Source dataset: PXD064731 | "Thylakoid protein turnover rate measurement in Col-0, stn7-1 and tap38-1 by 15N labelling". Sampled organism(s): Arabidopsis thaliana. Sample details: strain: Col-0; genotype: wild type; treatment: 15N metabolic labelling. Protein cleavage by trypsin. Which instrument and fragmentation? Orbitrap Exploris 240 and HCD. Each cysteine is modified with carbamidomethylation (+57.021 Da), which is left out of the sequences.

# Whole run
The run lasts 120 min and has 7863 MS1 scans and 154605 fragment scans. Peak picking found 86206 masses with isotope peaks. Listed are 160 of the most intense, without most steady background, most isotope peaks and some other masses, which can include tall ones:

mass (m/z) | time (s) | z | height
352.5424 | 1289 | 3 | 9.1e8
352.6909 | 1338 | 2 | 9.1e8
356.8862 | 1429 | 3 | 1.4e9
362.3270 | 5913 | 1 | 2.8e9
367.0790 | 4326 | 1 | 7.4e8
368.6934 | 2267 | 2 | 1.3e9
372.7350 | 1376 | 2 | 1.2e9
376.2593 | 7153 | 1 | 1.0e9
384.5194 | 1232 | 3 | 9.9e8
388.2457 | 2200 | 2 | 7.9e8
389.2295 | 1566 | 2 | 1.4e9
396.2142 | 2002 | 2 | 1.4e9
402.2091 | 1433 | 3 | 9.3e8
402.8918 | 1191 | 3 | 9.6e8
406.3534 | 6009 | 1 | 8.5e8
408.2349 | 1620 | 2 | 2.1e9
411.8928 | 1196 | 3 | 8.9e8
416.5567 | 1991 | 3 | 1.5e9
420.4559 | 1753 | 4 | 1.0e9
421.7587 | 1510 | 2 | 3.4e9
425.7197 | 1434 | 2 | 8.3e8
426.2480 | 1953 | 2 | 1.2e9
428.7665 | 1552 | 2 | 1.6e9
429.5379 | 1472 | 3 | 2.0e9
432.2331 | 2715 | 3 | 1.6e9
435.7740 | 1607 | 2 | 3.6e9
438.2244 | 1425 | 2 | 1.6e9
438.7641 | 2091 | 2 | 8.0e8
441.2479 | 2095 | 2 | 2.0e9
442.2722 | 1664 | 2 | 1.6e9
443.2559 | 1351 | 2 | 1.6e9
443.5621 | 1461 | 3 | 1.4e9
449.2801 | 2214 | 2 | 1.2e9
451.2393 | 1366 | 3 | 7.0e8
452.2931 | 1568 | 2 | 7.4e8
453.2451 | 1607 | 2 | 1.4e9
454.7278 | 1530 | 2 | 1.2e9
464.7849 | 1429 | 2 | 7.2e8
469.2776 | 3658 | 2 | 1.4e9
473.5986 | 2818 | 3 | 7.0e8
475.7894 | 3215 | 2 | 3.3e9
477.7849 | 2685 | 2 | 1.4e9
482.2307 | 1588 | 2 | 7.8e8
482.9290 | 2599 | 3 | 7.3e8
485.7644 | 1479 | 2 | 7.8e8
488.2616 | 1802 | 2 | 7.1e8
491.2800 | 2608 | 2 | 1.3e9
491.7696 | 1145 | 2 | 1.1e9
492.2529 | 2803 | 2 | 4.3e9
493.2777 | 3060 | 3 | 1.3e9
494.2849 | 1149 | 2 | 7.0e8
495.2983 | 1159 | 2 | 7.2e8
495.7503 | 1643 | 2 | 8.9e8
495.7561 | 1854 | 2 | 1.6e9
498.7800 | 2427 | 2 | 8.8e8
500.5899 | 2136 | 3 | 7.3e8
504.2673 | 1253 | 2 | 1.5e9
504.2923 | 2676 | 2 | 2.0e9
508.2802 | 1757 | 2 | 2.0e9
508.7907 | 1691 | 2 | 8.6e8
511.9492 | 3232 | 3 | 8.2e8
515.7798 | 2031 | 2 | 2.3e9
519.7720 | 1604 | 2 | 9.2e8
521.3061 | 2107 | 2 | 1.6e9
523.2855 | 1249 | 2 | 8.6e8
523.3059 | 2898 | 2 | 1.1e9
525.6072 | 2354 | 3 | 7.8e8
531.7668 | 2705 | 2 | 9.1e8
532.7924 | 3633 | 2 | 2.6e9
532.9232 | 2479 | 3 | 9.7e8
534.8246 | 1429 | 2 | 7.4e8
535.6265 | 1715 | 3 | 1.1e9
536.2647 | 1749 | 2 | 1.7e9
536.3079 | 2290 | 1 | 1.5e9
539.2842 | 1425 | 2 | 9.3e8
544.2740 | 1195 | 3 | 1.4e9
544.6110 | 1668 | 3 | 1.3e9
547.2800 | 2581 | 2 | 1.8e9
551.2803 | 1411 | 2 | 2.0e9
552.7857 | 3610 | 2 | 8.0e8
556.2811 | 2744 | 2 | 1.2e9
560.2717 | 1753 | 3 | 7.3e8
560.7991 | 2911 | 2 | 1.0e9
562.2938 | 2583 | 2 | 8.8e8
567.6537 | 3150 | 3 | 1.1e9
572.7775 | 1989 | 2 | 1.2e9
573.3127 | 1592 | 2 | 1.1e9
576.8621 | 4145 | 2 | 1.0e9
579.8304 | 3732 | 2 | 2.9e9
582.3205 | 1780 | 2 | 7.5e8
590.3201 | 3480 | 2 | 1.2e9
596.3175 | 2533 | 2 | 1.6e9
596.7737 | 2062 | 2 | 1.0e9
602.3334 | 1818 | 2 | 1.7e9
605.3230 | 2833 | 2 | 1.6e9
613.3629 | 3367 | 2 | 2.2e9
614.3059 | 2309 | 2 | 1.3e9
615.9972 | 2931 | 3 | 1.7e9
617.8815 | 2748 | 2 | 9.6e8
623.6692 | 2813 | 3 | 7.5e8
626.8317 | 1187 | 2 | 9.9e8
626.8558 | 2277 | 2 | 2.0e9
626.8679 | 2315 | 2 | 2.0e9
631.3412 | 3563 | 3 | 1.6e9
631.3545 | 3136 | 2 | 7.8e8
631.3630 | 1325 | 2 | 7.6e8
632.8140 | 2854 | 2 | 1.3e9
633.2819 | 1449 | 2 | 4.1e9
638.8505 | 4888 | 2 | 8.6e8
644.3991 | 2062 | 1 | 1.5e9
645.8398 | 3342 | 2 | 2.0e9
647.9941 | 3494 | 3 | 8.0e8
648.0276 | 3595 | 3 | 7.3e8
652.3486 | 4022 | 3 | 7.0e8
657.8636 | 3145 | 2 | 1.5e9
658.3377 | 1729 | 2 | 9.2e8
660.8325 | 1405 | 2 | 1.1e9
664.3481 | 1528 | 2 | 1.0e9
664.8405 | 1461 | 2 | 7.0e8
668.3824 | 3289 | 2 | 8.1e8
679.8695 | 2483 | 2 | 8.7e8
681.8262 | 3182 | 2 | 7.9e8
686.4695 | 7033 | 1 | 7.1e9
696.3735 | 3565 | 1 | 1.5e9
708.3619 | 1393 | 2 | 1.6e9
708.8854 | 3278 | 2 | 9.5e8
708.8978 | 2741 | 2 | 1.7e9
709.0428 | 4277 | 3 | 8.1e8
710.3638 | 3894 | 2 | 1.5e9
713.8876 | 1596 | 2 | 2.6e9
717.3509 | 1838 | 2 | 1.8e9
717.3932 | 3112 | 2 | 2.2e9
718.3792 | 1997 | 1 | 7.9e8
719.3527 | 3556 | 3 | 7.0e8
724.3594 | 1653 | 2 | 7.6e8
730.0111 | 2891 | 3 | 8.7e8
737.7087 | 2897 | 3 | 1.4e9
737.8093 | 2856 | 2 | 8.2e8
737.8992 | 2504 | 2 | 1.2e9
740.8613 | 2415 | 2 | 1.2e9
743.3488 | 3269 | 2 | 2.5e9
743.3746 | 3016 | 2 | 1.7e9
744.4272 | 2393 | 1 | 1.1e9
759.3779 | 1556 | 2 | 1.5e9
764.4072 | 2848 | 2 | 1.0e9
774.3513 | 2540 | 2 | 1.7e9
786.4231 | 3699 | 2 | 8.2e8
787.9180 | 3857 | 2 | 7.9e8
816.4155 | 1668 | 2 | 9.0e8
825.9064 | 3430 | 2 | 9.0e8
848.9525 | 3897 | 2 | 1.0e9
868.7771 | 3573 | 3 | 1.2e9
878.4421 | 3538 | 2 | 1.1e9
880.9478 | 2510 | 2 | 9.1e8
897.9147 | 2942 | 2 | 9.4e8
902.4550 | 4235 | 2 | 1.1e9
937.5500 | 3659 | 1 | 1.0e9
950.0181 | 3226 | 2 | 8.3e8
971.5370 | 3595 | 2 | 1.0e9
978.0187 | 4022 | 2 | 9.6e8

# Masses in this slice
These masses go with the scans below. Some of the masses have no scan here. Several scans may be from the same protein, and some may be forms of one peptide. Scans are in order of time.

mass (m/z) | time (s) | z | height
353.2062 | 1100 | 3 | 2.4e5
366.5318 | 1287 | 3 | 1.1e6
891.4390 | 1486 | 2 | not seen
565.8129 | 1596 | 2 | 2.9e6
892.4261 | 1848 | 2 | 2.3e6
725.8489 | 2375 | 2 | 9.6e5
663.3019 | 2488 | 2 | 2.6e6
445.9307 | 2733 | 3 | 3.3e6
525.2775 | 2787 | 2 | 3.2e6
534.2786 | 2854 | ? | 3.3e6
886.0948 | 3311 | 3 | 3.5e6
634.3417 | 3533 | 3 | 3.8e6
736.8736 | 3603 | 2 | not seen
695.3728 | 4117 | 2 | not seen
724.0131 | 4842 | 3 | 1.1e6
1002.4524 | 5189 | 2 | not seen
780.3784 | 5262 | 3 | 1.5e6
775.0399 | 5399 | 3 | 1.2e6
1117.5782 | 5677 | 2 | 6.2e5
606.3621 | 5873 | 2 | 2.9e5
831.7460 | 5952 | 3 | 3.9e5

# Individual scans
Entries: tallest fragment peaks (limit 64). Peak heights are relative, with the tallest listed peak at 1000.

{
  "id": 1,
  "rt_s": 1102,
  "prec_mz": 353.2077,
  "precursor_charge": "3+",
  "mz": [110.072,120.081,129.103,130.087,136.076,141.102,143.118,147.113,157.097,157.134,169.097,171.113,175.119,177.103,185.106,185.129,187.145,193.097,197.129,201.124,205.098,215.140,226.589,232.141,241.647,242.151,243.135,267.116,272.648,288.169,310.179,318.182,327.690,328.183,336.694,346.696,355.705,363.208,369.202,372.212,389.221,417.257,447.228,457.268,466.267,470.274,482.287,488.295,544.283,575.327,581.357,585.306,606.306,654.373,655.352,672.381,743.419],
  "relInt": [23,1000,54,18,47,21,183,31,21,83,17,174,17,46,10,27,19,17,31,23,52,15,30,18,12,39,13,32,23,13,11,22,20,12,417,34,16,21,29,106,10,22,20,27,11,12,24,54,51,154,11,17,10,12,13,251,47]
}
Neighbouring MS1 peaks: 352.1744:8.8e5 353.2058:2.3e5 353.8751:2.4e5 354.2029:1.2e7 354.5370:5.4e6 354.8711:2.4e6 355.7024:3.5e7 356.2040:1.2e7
Peak identities: y6++ (336.694), y6 (672.381), y5 (575.327), b4++ (242.151), y6-H2O++ (327.690), y4 (447.228), y1 (175.119), y5++ (288.169), y6-NH3 (655.352), y6-NH3++ (328.183), y6-H2O (654.373), b4-NH3 (466.267)
Peptide: KEKPKASNR (prob. 0.50)
Source protein: Ribosomal RNA small subunit methyltransferase (DIM1A, O22268), if the peptide is right

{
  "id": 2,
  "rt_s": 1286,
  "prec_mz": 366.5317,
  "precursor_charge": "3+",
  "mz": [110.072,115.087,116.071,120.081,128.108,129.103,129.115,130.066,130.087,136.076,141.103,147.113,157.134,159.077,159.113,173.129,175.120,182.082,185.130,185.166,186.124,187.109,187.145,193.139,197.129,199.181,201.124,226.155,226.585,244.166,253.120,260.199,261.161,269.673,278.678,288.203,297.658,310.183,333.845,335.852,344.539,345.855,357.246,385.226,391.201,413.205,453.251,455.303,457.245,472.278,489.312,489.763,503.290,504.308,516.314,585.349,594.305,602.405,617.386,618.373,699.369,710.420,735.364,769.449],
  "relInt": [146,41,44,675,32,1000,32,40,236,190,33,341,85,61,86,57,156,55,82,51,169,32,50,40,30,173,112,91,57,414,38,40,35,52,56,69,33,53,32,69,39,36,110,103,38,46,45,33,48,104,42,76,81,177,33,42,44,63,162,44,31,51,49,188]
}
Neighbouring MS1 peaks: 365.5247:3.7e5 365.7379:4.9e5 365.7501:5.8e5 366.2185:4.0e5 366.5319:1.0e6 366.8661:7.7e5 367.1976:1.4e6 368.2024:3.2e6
Peak identities: y1-H2O (129.103), imm(F) (120.081), y1 (147.113), y1-NH3 (130.087), imm(Y) (136.076), imm(H) (110.072), y3 (457.245), y4 (594.305), b3 (391.201), y4++ (297.658)
Peptide: FKDIHFYK (prob. 0.98)
Source protein: O-fucosyltransferase family protein (AN1_LOCUS7477, A0A654ERU4)

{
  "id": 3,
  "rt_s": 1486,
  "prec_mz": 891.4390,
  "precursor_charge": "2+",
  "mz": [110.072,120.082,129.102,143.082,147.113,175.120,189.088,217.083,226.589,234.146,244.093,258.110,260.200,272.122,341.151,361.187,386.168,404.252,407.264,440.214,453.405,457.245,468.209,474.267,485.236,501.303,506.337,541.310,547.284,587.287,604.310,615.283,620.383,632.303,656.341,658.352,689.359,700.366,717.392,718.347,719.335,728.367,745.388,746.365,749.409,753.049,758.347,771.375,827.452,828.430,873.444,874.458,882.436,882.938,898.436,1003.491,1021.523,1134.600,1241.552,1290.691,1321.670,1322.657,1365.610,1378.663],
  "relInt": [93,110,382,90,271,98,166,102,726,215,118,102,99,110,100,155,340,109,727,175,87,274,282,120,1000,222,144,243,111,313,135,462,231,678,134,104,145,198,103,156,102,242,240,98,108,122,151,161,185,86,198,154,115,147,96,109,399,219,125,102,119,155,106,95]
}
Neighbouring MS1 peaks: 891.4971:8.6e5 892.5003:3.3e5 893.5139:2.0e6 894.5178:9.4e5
Peak identities: y9 (1021.523), y1-H2O (129.102), y1 (147.113), y5 (541.310), y14-NH3++ (745.388), y10 (1134.600), y2 (234.146), b2 (189.088), y7 (771.375), p-NH3++ (882.938), y13++ (689.359), y6 (656.341), b12 (1241.552), p-H2O++ (882.436), y4 (404.252), y9-H2O (1003.491), b3-H2O (258.110), y12 (1290.691), b9 (898.436), imm(H) (110.072)
Peptide: STSESGVIHLDDHGISK (prob. 0.99)
Source protein: Probable dolichyl-diphosphooligosaccharide--protein glycosyltransferase subunit 3B (OST3B, Q9SYB5)

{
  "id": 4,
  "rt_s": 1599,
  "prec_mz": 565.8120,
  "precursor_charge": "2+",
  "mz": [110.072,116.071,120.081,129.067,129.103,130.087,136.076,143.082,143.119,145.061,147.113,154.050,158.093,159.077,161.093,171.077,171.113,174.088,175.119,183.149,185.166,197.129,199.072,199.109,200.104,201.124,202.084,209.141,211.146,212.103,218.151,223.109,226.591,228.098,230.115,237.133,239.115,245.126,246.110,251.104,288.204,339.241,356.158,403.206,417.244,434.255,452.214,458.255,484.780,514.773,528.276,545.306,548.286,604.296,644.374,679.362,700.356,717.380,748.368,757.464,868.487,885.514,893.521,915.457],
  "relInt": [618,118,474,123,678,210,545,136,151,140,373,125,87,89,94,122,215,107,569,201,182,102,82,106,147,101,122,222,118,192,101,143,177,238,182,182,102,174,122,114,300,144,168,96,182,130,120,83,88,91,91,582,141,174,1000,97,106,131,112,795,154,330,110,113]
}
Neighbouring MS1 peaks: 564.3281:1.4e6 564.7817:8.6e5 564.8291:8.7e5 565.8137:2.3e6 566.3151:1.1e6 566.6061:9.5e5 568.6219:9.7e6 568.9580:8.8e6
Peak identities: y5 (644.374), y6 (757.464), y4 (545.306), y1 (175.119), y7 (885.514), y2 (288.204), b3-H2O (228.098), y3 (417.244), b4-H2O (356.158), y7-NH3 (868.487), b2 (145.061), y7-H2O++ (434.255), b3 (246.110), y4-NH3 (528.276), y8-H2O++ (484.780), y1-NH3 (158.093)
Peptide: SGTQLVQEIR (prob. 0.99)
Source protein: Protein ACTIVITY OF BC1 COMPLEX KINASE 7, chloroplastic (ABC1K7, B9DGY1)

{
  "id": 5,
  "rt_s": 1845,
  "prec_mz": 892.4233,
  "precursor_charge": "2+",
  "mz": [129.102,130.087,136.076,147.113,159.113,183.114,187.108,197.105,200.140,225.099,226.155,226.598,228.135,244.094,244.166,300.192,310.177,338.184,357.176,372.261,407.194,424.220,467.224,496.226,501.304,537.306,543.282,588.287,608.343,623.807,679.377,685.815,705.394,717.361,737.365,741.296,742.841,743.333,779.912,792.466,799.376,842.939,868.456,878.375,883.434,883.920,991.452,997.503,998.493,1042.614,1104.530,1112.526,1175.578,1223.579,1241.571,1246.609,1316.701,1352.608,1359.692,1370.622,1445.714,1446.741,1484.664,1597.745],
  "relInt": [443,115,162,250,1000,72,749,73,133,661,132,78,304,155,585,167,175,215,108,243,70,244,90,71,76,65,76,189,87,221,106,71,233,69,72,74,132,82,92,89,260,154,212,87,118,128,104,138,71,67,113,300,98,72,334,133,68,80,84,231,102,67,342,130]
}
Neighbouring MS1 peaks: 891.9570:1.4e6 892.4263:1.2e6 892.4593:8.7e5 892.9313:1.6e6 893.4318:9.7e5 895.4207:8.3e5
Peak identities: a2 (159.113), b2 (187.108), y2 (244.166), y1-H2O (129.102), y12 (1484.664), y10 (1241.571), internal LN (228.135), y9 (1112.526), y13++ (799.376), y1 (147.113), y3 (372.261), y6 (705.394), y11 (1370.622), y7 (868.456), b3 (300.192), imm(Y) (136.076), internal NE (244.094), y8 (997.503), internal LN-CO (200.140), y12++ (742.841), y2-H2O (226.155), y13 (1597.745), p-NH3++ (883.920), y1-NH3 (130.087), internal LNE (357.176), y11-H2O (1352.608), b5 (543.282), y4 (501.304), y11++ (685.815)
Peptide: SVLNEEDEYGFEKPK (prob. 0.99)
Source protein: hypothetical protein (AT9943_LOCUS19327, A0A7G2FF25)
Probable co-eluting peptide: SHLENCHLLAAINYK, 2+, precursor 891.96. Ions: b2 (225.099), y2 (310.177), b3 (338.184), y3 (424.220), b4 (467.224), y4 (537.306), y5 (608.343), y6 (679.377), b6 (741.296), y7 (792.466), y9 (1042.614), b9 (1104.530), b11 (1246.609), b12 (1359.692)

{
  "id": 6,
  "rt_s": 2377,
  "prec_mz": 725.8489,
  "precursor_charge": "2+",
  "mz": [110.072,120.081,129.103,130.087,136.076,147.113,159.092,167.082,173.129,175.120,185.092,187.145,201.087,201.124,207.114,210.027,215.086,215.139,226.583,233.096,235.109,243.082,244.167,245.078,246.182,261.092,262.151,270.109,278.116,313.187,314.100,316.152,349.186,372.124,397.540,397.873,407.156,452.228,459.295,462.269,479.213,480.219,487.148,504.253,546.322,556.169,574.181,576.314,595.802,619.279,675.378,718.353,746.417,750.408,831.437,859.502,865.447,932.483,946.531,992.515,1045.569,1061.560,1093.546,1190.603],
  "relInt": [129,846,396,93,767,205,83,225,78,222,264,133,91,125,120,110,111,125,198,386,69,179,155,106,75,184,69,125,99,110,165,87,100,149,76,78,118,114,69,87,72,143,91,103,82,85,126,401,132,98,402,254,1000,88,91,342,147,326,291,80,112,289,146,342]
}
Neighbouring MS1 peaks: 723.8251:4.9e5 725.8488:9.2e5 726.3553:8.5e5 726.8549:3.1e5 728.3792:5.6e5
Peak identities: y7 (746.417), y6 (675.378), y5 (576.314), a2 (233.096), y8 (859.502), y11 (1190.603), y9 (946.531), y10 (1061.560), y1 (175.120), b2 (261.092), b2-H2O (243.082), b3-H2O (372.124), y11++ (595.802), b5-H2O (574.181), y3 (349.186), b4-H2O (487.148), y4 (462.269), internal DSI (316.152), y2 (262.151)
Peptide: EMEDSIAVNLSSR (prob. 0.99)
Source protein: Magnesium transporter MRS2-11, chloroplastic (MRS2-11, Q058N4)
Probable co-eluting peptide: GGYEITIVDASNGR, 2+, precursor 726.36. Ions: b3 (278.116), b4 (407.156), y5 (504.253), y6 (619.279), y7 (718.353), y8 (831.437), y9 (932.483), y10 (1045.569)

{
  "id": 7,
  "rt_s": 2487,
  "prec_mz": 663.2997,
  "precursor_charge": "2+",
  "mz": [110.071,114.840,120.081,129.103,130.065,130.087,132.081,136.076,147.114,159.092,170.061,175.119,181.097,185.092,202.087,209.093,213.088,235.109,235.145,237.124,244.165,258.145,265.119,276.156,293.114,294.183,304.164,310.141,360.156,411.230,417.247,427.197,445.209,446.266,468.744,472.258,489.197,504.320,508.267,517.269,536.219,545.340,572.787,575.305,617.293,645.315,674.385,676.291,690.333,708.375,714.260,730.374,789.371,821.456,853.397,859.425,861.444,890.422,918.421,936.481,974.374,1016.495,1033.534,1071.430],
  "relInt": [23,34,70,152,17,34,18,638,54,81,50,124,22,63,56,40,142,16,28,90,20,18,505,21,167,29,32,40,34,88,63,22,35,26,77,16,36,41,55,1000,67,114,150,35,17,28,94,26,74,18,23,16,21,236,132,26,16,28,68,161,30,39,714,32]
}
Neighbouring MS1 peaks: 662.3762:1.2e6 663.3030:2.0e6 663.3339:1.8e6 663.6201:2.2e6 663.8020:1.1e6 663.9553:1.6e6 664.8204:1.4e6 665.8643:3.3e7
Peak identities: imm(Y) (136.076), b3-NH3 (293.114), y1-H2O (129.103), y7 (853.397), y6 (690.333), y1 (147.114), b3 (310.141), b2 (209.093), y5 (575.305), y1-NH3 (130.087), y4 (446.266), a2 (181.097), y2 (276.156), y2-H2O (258.145)
Peptide: [-17.0265]-QPTYYDEGLEK (prob. 0.99)
Source protein: hypothetical protein (AT9943_LOCUS19327, A0A7G2FF25)

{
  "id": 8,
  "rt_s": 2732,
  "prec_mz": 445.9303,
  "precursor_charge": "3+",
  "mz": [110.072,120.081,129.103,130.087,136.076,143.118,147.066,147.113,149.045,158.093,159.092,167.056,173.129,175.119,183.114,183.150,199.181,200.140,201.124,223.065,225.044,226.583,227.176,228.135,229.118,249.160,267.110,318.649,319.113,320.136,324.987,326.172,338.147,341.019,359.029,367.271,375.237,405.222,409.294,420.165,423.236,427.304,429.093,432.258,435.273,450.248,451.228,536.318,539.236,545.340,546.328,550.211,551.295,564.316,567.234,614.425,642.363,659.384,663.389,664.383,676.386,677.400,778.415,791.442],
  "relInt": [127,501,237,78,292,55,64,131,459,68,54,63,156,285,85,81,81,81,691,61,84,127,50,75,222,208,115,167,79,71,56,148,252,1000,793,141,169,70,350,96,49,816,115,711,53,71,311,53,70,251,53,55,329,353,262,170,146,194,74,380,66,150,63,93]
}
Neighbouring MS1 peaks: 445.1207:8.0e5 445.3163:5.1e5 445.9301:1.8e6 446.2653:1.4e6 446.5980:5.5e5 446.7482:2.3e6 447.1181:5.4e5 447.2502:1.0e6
Peak identities: y4 (432.258), b5 (564.316), b4 (451.228), y1 (175.119), b3 (338.147), y5 (545.340), y6 (659.384), y3 (375.237), b6 (677.400), y6-NH3 (642.363), imm(H) (110.072), b2 (267.110), b7 (791.442), b3-H2O (320.136), y1-NH3 (158.093), a5 (536.318), internal HAIL (435.273), a4 (423.236)
Peptide: EHAILLNLGSLR (prob. 0.98)
Source protein: Magnesium transporter MRS2-11, chloroplastic (MRS2-11, Q058N4)

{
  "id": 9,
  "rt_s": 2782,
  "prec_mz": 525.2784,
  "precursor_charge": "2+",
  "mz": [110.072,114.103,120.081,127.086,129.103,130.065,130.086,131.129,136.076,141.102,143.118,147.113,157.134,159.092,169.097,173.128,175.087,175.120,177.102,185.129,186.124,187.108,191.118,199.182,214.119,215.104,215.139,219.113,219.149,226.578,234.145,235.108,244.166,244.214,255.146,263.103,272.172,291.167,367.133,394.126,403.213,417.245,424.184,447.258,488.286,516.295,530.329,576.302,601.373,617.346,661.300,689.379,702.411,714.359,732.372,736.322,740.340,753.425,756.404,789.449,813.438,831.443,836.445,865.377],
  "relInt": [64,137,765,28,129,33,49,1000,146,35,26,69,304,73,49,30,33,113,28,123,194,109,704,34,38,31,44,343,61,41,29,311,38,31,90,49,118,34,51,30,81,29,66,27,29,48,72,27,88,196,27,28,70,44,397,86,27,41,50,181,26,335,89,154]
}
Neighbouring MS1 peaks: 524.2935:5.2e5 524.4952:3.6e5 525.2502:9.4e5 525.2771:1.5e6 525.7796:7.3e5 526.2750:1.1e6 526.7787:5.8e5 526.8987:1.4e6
Peak identities: imm(F) (120.081), a2 (191.118), y6 (732.372), b2 (219.113), y7 (831.443), y5 (617.346), y2 (272.172), y1 (175.120), internal VD-CO (187.108), y2-NH3 (255.146), y3 (403.213), y4 (516.295), y6-H2O (714.359), internal TL (215.139), internal VD (215.104), y7-H2O (813.438)
Peptide: AFVDTLMPR (prob. 0.99)
Source protein: Magnesium transporter MRS2-11, chloroplastic (MRS2-11, Q058N4)

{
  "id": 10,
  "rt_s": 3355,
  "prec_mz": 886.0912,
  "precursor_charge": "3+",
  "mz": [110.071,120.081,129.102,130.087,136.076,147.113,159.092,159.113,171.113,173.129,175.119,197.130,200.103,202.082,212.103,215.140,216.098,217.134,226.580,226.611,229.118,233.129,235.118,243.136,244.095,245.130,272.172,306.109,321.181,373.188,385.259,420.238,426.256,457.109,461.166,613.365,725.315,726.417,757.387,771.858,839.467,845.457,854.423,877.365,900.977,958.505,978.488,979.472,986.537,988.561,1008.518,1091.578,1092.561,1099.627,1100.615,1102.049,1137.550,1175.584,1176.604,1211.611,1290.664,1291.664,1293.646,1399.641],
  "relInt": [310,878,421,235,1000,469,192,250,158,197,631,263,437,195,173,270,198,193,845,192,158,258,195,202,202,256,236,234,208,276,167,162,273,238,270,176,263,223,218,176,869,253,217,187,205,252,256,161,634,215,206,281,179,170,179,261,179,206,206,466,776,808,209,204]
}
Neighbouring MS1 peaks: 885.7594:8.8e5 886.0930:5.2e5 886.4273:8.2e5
Peak identities: nothing assigned
Peptide: unassigned

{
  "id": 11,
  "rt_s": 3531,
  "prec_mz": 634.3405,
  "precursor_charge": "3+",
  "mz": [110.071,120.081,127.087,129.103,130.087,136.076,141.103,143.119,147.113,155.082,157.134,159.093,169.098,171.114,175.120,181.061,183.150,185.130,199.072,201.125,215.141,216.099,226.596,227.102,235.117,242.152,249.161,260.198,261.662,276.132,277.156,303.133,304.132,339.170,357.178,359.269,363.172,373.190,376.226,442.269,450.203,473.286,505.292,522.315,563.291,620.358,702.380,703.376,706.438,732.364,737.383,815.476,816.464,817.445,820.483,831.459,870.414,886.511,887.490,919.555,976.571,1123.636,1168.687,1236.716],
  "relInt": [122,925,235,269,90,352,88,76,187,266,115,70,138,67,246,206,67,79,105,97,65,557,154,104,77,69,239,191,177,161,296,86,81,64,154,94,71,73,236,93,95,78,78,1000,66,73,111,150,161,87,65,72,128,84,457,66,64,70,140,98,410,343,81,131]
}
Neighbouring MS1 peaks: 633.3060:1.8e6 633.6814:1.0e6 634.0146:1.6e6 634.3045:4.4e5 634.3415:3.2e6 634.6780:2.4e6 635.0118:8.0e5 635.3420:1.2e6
Peak identities: y4 (522.315), imm(F) (120.081), b2 (216.099), y7 (820.483), y9 (976.571), y10 (1123.636), y1 (175.120), y4++ (261.662), y6 (706.438), y11 (1236.716), imm(H) (110.071), internal AL-CO (157.134), b2-NH3 (199.072), y8 (919.555), b3 (303.133), internal AL (185.130), y4-NH3 (505.292), internal QL (242.152)
Peptide: SQSSFQLFGVNALPHIR (prob. 0.99)
Source protein: Probable dolichyl-diphosphooligosaccharide--protein glycosyltransferase subunit 3B (OST3B, Q9SYB5)

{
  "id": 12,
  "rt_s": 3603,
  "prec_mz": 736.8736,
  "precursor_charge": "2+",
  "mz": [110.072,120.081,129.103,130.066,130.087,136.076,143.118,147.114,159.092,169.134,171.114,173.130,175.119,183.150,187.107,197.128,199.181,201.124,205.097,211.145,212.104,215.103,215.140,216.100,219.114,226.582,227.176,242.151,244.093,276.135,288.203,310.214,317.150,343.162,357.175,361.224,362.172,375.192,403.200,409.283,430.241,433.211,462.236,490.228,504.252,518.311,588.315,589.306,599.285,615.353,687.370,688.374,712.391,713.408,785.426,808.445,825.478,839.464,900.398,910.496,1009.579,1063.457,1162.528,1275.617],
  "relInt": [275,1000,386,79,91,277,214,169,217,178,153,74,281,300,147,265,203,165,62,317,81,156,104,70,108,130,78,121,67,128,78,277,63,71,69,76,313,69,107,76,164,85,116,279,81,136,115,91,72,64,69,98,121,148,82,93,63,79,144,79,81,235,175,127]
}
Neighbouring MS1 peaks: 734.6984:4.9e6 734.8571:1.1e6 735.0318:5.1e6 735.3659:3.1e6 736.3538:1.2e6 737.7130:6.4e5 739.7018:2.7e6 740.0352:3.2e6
Peak identities: y1-H2O (129.103), b3 (310.214), imm(Y) (136.076), b2 (197.128), y8 (1063.457), imm(W) (159.092), a2 (169.134), y9 (1162.528), y1 (147.114), y7 (900.398), y10 (1275.617), y1-NH3 (130.087), b4 (409.283), y5 (599.285)
Peptide: VPLVYWDYSAMK picked at isotope +1 (prob. 0.99)
Source protein: Protein ACTIVITY OF BC1 COMPLEX KINASE 7, chloroplastic (ABC1K7, B9DGY1)

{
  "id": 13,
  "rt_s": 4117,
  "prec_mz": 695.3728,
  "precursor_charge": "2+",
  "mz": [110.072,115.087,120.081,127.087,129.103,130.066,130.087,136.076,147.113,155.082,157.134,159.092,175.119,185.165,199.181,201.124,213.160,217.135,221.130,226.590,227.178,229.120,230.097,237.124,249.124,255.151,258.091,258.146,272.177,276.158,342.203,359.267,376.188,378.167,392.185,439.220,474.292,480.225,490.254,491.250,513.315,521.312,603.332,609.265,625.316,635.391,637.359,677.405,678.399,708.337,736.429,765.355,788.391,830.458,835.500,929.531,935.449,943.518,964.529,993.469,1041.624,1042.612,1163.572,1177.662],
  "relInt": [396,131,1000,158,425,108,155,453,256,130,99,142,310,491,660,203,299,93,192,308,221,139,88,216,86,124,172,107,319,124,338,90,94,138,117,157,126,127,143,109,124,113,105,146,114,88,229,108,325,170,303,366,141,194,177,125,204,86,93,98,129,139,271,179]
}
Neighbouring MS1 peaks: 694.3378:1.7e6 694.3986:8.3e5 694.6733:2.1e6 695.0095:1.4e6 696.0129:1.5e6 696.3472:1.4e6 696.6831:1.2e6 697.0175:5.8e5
Peak identities: imm(F) (120.081), a2 (199.181), imm(Y) (136.076), y1-H2O (129.103), b3 (342.203), y9 (1163.572), y1 (147.113), b2 (227.178), y7 (935.449), y3 (439.220), y1-NH3 (130.087), y6 (788.391), y2 (276.158), internal VYE (392.185), y5 (625.316), y2-H2O (258.146), internal DLF (376.188)
Peptide: LLDLFYSVYEK (prob. 0.99)
Source protein: Protein ACTIVITY OF BC1 COMPLEX KINASE 7, chloroplastic (ABC1K7, B9DGY1)
Probable co-eluting peptide: NDIHEVGPMEEVVYDLVK, 3+, precursor 696.01. Ions: y3 (359.267), y4 (474.292), b4 (480.225), b5 (609.265), y5 (637.359), b6 (708.337), y6 (736.429), b7 (765.355), y7 (835.500)

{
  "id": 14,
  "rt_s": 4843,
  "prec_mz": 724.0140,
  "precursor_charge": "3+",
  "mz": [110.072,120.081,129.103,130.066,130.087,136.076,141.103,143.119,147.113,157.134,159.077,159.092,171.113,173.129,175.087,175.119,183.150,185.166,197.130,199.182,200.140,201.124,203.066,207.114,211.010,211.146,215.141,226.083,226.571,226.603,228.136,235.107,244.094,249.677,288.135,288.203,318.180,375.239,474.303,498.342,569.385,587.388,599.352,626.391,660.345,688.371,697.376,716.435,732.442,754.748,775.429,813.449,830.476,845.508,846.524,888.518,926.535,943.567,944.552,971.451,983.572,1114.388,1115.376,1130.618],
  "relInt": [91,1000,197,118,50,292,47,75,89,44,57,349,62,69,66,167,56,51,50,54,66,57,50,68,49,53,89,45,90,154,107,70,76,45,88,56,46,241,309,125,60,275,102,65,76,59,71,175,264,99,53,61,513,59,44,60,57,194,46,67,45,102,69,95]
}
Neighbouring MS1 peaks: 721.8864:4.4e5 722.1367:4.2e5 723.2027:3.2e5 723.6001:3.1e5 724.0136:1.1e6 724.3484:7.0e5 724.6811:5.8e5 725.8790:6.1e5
Peak identities: imm(F) (120.081), y7 (830.476), y4 (474.303), y5 (587.388), y3 (375.239), y8 (943.567), y6 (716.435), y1 (175.119), internal LN (228.136), b11 (1114.388), b3-H2O (288.135), internal NE (244.094), internal SF (235.107), internal SL-CO (173.129), internal SF-CO (207.114), internal LN-CO (200.140), y7-NH3 (813.449), y5-H2O (569.385), internal SL (201.124), y8-NH3 (926.535), b2 (159.077), y2 (288.203), internal SD (203.066), internal NE-H2O (226.083)
Peptide: ASFSDSDSDSDLLNELVSLR (prob. 0.99)
Source protein: Probable dolichyl-diphosphooligosaccharide--protein glycosyltransferase subunit 3B (OST3B, Q9SYB5)

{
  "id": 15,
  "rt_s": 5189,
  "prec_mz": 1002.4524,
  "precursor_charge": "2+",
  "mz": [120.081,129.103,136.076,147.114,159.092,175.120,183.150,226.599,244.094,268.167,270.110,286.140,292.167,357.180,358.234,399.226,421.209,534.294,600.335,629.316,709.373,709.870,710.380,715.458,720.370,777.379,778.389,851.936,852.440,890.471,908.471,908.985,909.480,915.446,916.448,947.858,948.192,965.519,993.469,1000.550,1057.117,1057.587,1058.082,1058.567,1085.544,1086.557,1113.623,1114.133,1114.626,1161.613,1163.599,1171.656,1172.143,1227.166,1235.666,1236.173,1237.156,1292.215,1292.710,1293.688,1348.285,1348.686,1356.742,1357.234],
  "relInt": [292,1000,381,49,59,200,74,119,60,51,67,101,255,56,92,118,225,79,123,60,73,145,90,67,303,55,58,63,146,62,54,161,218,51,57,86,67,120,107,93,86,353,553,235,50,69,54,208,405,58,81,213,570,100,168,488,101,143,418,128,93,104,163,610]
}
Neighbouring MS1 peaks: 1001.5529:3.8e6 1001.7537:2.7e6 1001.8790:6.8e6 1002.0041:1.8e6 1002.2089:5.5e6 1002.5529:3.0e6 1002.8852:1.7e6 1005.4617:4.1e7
Peak identities: nothing assigned
Peptide: not identified

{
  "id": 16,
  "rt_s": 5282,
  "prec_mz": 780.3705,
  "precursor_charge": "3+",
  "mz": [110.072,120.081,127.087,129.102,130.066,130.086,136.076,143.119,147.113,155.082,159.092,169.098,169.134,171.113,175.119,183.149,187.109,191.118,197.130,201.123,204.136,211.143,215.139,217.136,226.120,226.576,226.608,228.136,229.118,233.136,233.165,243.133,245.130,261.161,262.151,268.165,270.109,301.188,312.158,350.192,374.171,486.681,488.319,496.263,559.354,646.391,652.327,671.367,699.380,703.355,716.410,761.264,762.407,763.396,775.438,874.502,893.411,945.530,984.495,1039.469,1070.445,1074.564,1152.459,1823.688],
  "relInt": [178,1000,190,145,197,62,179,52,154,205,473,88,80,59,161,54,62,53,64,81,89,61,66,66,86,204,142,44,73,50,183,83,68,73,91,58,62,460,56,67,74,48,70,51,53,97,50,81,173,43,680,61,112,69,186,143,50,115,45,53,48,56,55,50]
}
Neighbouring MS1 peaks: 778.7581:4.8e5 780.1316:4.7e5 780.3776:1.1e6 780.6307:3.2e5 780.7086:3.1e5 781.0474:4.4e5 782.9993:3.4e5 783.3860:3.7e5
Peak identities: imm(F) (120.081), y7 (775.438), y1 (175.119), y8 (874.502), y9 (945.530), y6 (646.391), y2 (262.151), internal PFE (374.171), y4 (488.319), b8-H2O (761.264), y10 (1074.564), y5 (559.354)
Peptide: SM[+15.9949]N[+0.9840]GGPSMPFELEAVESALISR (prob. 0.85)
Source protein: Magnesium transporter MRS2-11, chloroplastic (MRS2-11, Q058N4)

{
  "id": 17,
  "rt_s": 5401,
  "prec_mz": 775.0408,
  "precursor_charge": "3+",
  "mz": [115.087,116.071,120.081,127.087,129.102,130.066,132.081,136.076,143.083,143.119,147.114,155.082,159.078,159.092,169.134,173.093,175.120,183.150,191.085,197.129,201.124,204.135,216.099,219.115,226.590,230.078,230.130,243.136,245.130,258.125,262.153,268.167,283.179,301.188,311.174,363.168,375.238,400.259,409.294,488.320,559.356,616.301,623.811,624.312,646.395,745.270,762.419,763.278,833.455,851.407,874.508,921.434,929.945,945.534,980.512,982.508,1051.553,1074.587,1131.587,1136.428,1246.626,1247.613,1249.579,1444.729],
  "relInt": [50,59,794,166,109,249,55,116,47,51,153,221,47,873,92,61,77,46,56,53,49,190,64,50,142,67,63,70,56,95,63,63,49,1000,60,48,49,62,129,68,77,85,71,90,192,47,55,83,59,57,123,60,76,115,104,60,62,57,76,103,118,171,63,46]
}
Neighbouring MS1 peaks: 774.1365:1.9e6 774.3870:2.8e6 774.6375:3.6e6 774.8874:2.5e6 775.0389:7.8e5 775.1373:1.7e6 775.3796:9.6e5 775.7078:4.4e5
Compared with scan 16, this peptide measures about 15.99 Da lighter. The peaks in common include scan 16's y1, y2, y4, y5, y6, y8, y9 and y10.
Peak identities: imm(F) (120.081), y6 (646.395), y8 (874.508), y9 (945.534), b11 (1136.428), internal PFELE (616.301), b8 (763.278), y1 (175.120), y5 (559.356), y4 (488.320), internal N[+0.9840]GG (230.078), y2 (262.153), y10 (1074.587), a2 (191.085), y3 (375.238), b8-H2O (745.270)
Peptide: SMN[+0.9840]GGPSMPFELEAVESALISR (prob. 0.90)
Source protein: Magnesium transporter MRS2-11, chloroplastic (MRS2-11, Q058N4)

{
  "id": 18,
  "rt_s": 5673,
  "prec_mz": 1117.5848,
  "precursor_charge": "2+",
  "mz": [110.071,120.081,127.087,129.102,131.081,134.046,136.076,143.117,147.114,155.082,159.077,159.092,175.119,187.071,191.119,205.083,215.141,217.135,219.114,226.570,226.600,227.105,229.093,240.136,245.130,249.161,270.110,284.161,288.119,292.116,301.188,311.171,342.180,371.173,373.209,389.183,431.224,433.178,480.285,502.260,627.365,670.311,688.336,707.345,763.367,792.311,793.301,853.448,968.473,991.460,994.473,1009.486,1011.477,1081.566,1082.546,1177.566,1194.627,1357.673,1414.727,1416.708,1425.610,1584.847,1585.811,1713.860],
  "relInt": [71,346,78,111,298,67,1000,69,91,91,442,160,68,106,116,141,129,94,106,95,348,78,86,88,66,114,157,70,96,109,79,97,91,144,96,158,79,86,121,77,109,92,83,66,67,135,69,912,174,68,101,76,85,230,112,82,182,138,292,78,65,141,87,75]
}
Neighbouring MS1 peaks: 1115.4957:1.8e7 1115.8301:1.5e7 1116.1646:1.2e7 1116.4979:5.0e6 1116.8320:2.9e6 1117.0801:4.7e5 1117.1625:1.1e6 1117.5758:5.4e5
Peak identities: imm(Y) (136.076), y7 (853.448), internal EG-CO (159.077), imm(F) (120.081), y12 (1414.727), y9 (1081.566), y10 (1194.627), y8 (968.473), b4-H2O (389.183), y14 (1584.847), internal TL (215.141), y4 (480.285), a2 (191.119), y1-H2O (129.102), b2 (219.114), internal EG (187.071), y1 (147.114), b7-H2O (688.336), internal PE (227.105), b5-H2O (502.260), y15 (1713.860), internal PEFSFV (707.345)
Peptide: AFSTLEGIGYILDPEFSFVK picked at isotope +1 (prob. 0.99)
Source protein: Protein ACTIVITY OF BC1 COMPLEX KINASE 7, chloroplastic (ABC1K7, B9DGY1)

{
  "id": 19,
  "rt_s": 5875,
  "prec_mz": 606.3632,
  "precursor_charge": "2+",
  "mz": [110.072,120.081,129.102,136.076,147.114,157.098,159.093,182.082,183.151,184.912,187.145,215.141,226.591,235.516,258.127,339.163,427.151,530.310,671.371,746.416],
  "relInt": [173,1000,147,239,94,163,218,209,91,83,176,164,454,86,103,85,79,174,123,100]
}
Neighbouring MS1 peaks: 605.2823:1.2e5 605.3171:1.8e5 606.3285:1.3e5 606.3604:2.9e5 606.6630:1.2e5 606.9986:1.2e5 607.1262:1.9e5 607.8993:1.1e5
Peak identities: nothing assigned
Peptide: no reliable match

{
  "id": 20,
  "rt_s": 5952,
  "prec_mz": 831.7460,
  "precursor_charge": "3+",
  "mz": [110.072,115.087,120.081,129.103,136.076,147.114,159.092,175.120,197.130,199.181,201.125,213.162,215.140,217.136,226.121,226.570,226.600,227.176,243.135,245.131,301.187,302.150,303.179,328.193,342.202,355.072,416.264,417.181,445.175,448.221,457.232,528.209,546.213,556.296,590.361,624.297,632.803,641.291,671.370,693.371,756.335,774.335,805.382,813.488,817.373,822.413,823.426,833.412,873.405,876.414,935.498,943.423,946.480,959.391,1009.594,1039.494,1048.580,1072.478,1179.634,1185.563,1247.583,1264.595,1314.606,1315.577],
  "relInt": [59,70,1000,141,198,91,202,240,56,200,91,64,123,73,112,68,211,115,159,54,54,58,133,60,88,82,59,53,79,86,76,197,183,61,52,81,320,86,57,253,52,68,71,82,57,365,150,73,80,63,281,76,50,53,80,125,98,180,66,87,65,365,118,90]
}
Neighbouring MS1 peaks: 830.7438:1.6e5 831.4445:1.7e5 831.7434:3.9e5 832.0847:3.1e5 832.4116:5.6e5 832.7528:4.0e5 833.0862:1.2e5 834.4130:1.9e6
Peak identities: y6 (822.413), y7 (935.498), y5 (693.371), y1 (175.120), a2 (199.181), imm(Y) (136.076), b9 (1072.478), y2 (303.179), b11 (1314.606), b2 (227.176), y8 (1048.580), b10 (1185.563), b8 (943.423), y6-NH3 (805.382), y9 (1179.634), b5 (556.296), y3 (416.264)
Peptide: LIAEEEEEEIEMLLENYLQR (prob. 0.99)
Source protein: Magnesium transporter MRS2-11, chloroplastic (MRS2-11, Q058N4)

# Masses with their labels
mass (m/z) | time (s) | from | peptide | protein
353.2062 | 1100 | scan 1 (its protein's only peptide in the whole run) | KEKPKASNR (only a guess) | DIM1A, if the peptide is right (rests on one peptide)
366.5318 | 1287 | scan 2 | FKDIHFYK | O-fucosyltransferase family protein (A0A654ERU4)
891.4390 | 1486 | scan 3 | STSESGVIHLDDHGISK | OST3B
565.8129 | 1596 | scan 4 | SGTQLVQEIR | ABC1K7
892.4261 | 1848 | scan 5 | SVLNEEDEYGFEKPK | hypothetical protein (A0A7G2FF25)
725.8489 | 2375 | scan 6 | EMEDSIAVNLSSR | MRS2-11
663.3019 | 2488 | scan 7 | [-17.0265]-QPTYYDEGLEK | hypothetical protein (A0A7G2FF25)
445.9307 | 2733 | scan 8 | EHAILLNLGSLR | MRS2-11
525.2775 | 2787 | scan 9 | AFVDTLMPR | MRS2-11
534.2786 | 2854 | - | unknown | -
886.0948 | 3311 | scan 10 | unknown | -
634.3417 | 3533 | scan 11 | SQSSFQLFGVNALPHIR | OST3B
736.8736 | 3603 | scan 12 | VPLVYWDYSAMK picked at isotope +1 | ABC1K7
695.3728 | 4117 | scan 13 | LLDLFYSVYEK | ABC1K7
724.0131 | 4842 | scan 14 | ASFSDSDSDSDLLNELVSLR | OST3B
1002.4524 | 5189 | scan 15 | unknown | -
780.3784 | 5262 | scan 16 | SM[+15.9949]N[+0.9840]GGPSMPFELEAVESALISR | MRS2-11
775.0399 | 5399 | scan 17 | SMN[+0.9840]GGPSMPFELEAVESALISR | MRS2-11
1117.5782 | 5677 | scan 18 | AFSTLEGIGYILDPEFSFVK picked at isotope +1 | ABC1K7
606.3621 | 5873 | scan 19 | unknown | -
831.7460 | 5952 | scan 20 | LIAEEEEEEIEMLLENYLQR | MRS2-11

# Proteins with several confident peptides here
- Scans 3, 11 and 14: 3 peptides of Probable dolichyl-diphosphooligosaccharide--protein glycosyltransferase subunit 3B (OST3B, Q9SYB5). These scans cover residues 23-59 and 125-141 of its 346 residues.
- Scans 4, 12, 13 and 18: 4 peptides of Protein ACTIVITY OF BC1 COMPLEX KINASE 7, chloroplastic (ABC1K7, B9DGY1). These scans cover residues 361-372, 454-464, 538-557 and 575-584 of its 695 residues.
- Scans 5 and 7: 2 peptides of hypothetical protein (AT9943_LOCUS19327, A0A7G2FF25). These scans cover residues 1352-1377 of its 1424 residues.
- Scans 6, 8, 9, 16, 17 and 20: 5 peptides of Magnesium transporter MRS2-11, chloroplastic (MRS2-11, Q058N4). These scans cover residues 182-193, 213-221, 226-247, 340-359 and 376-388 of its 459 residues.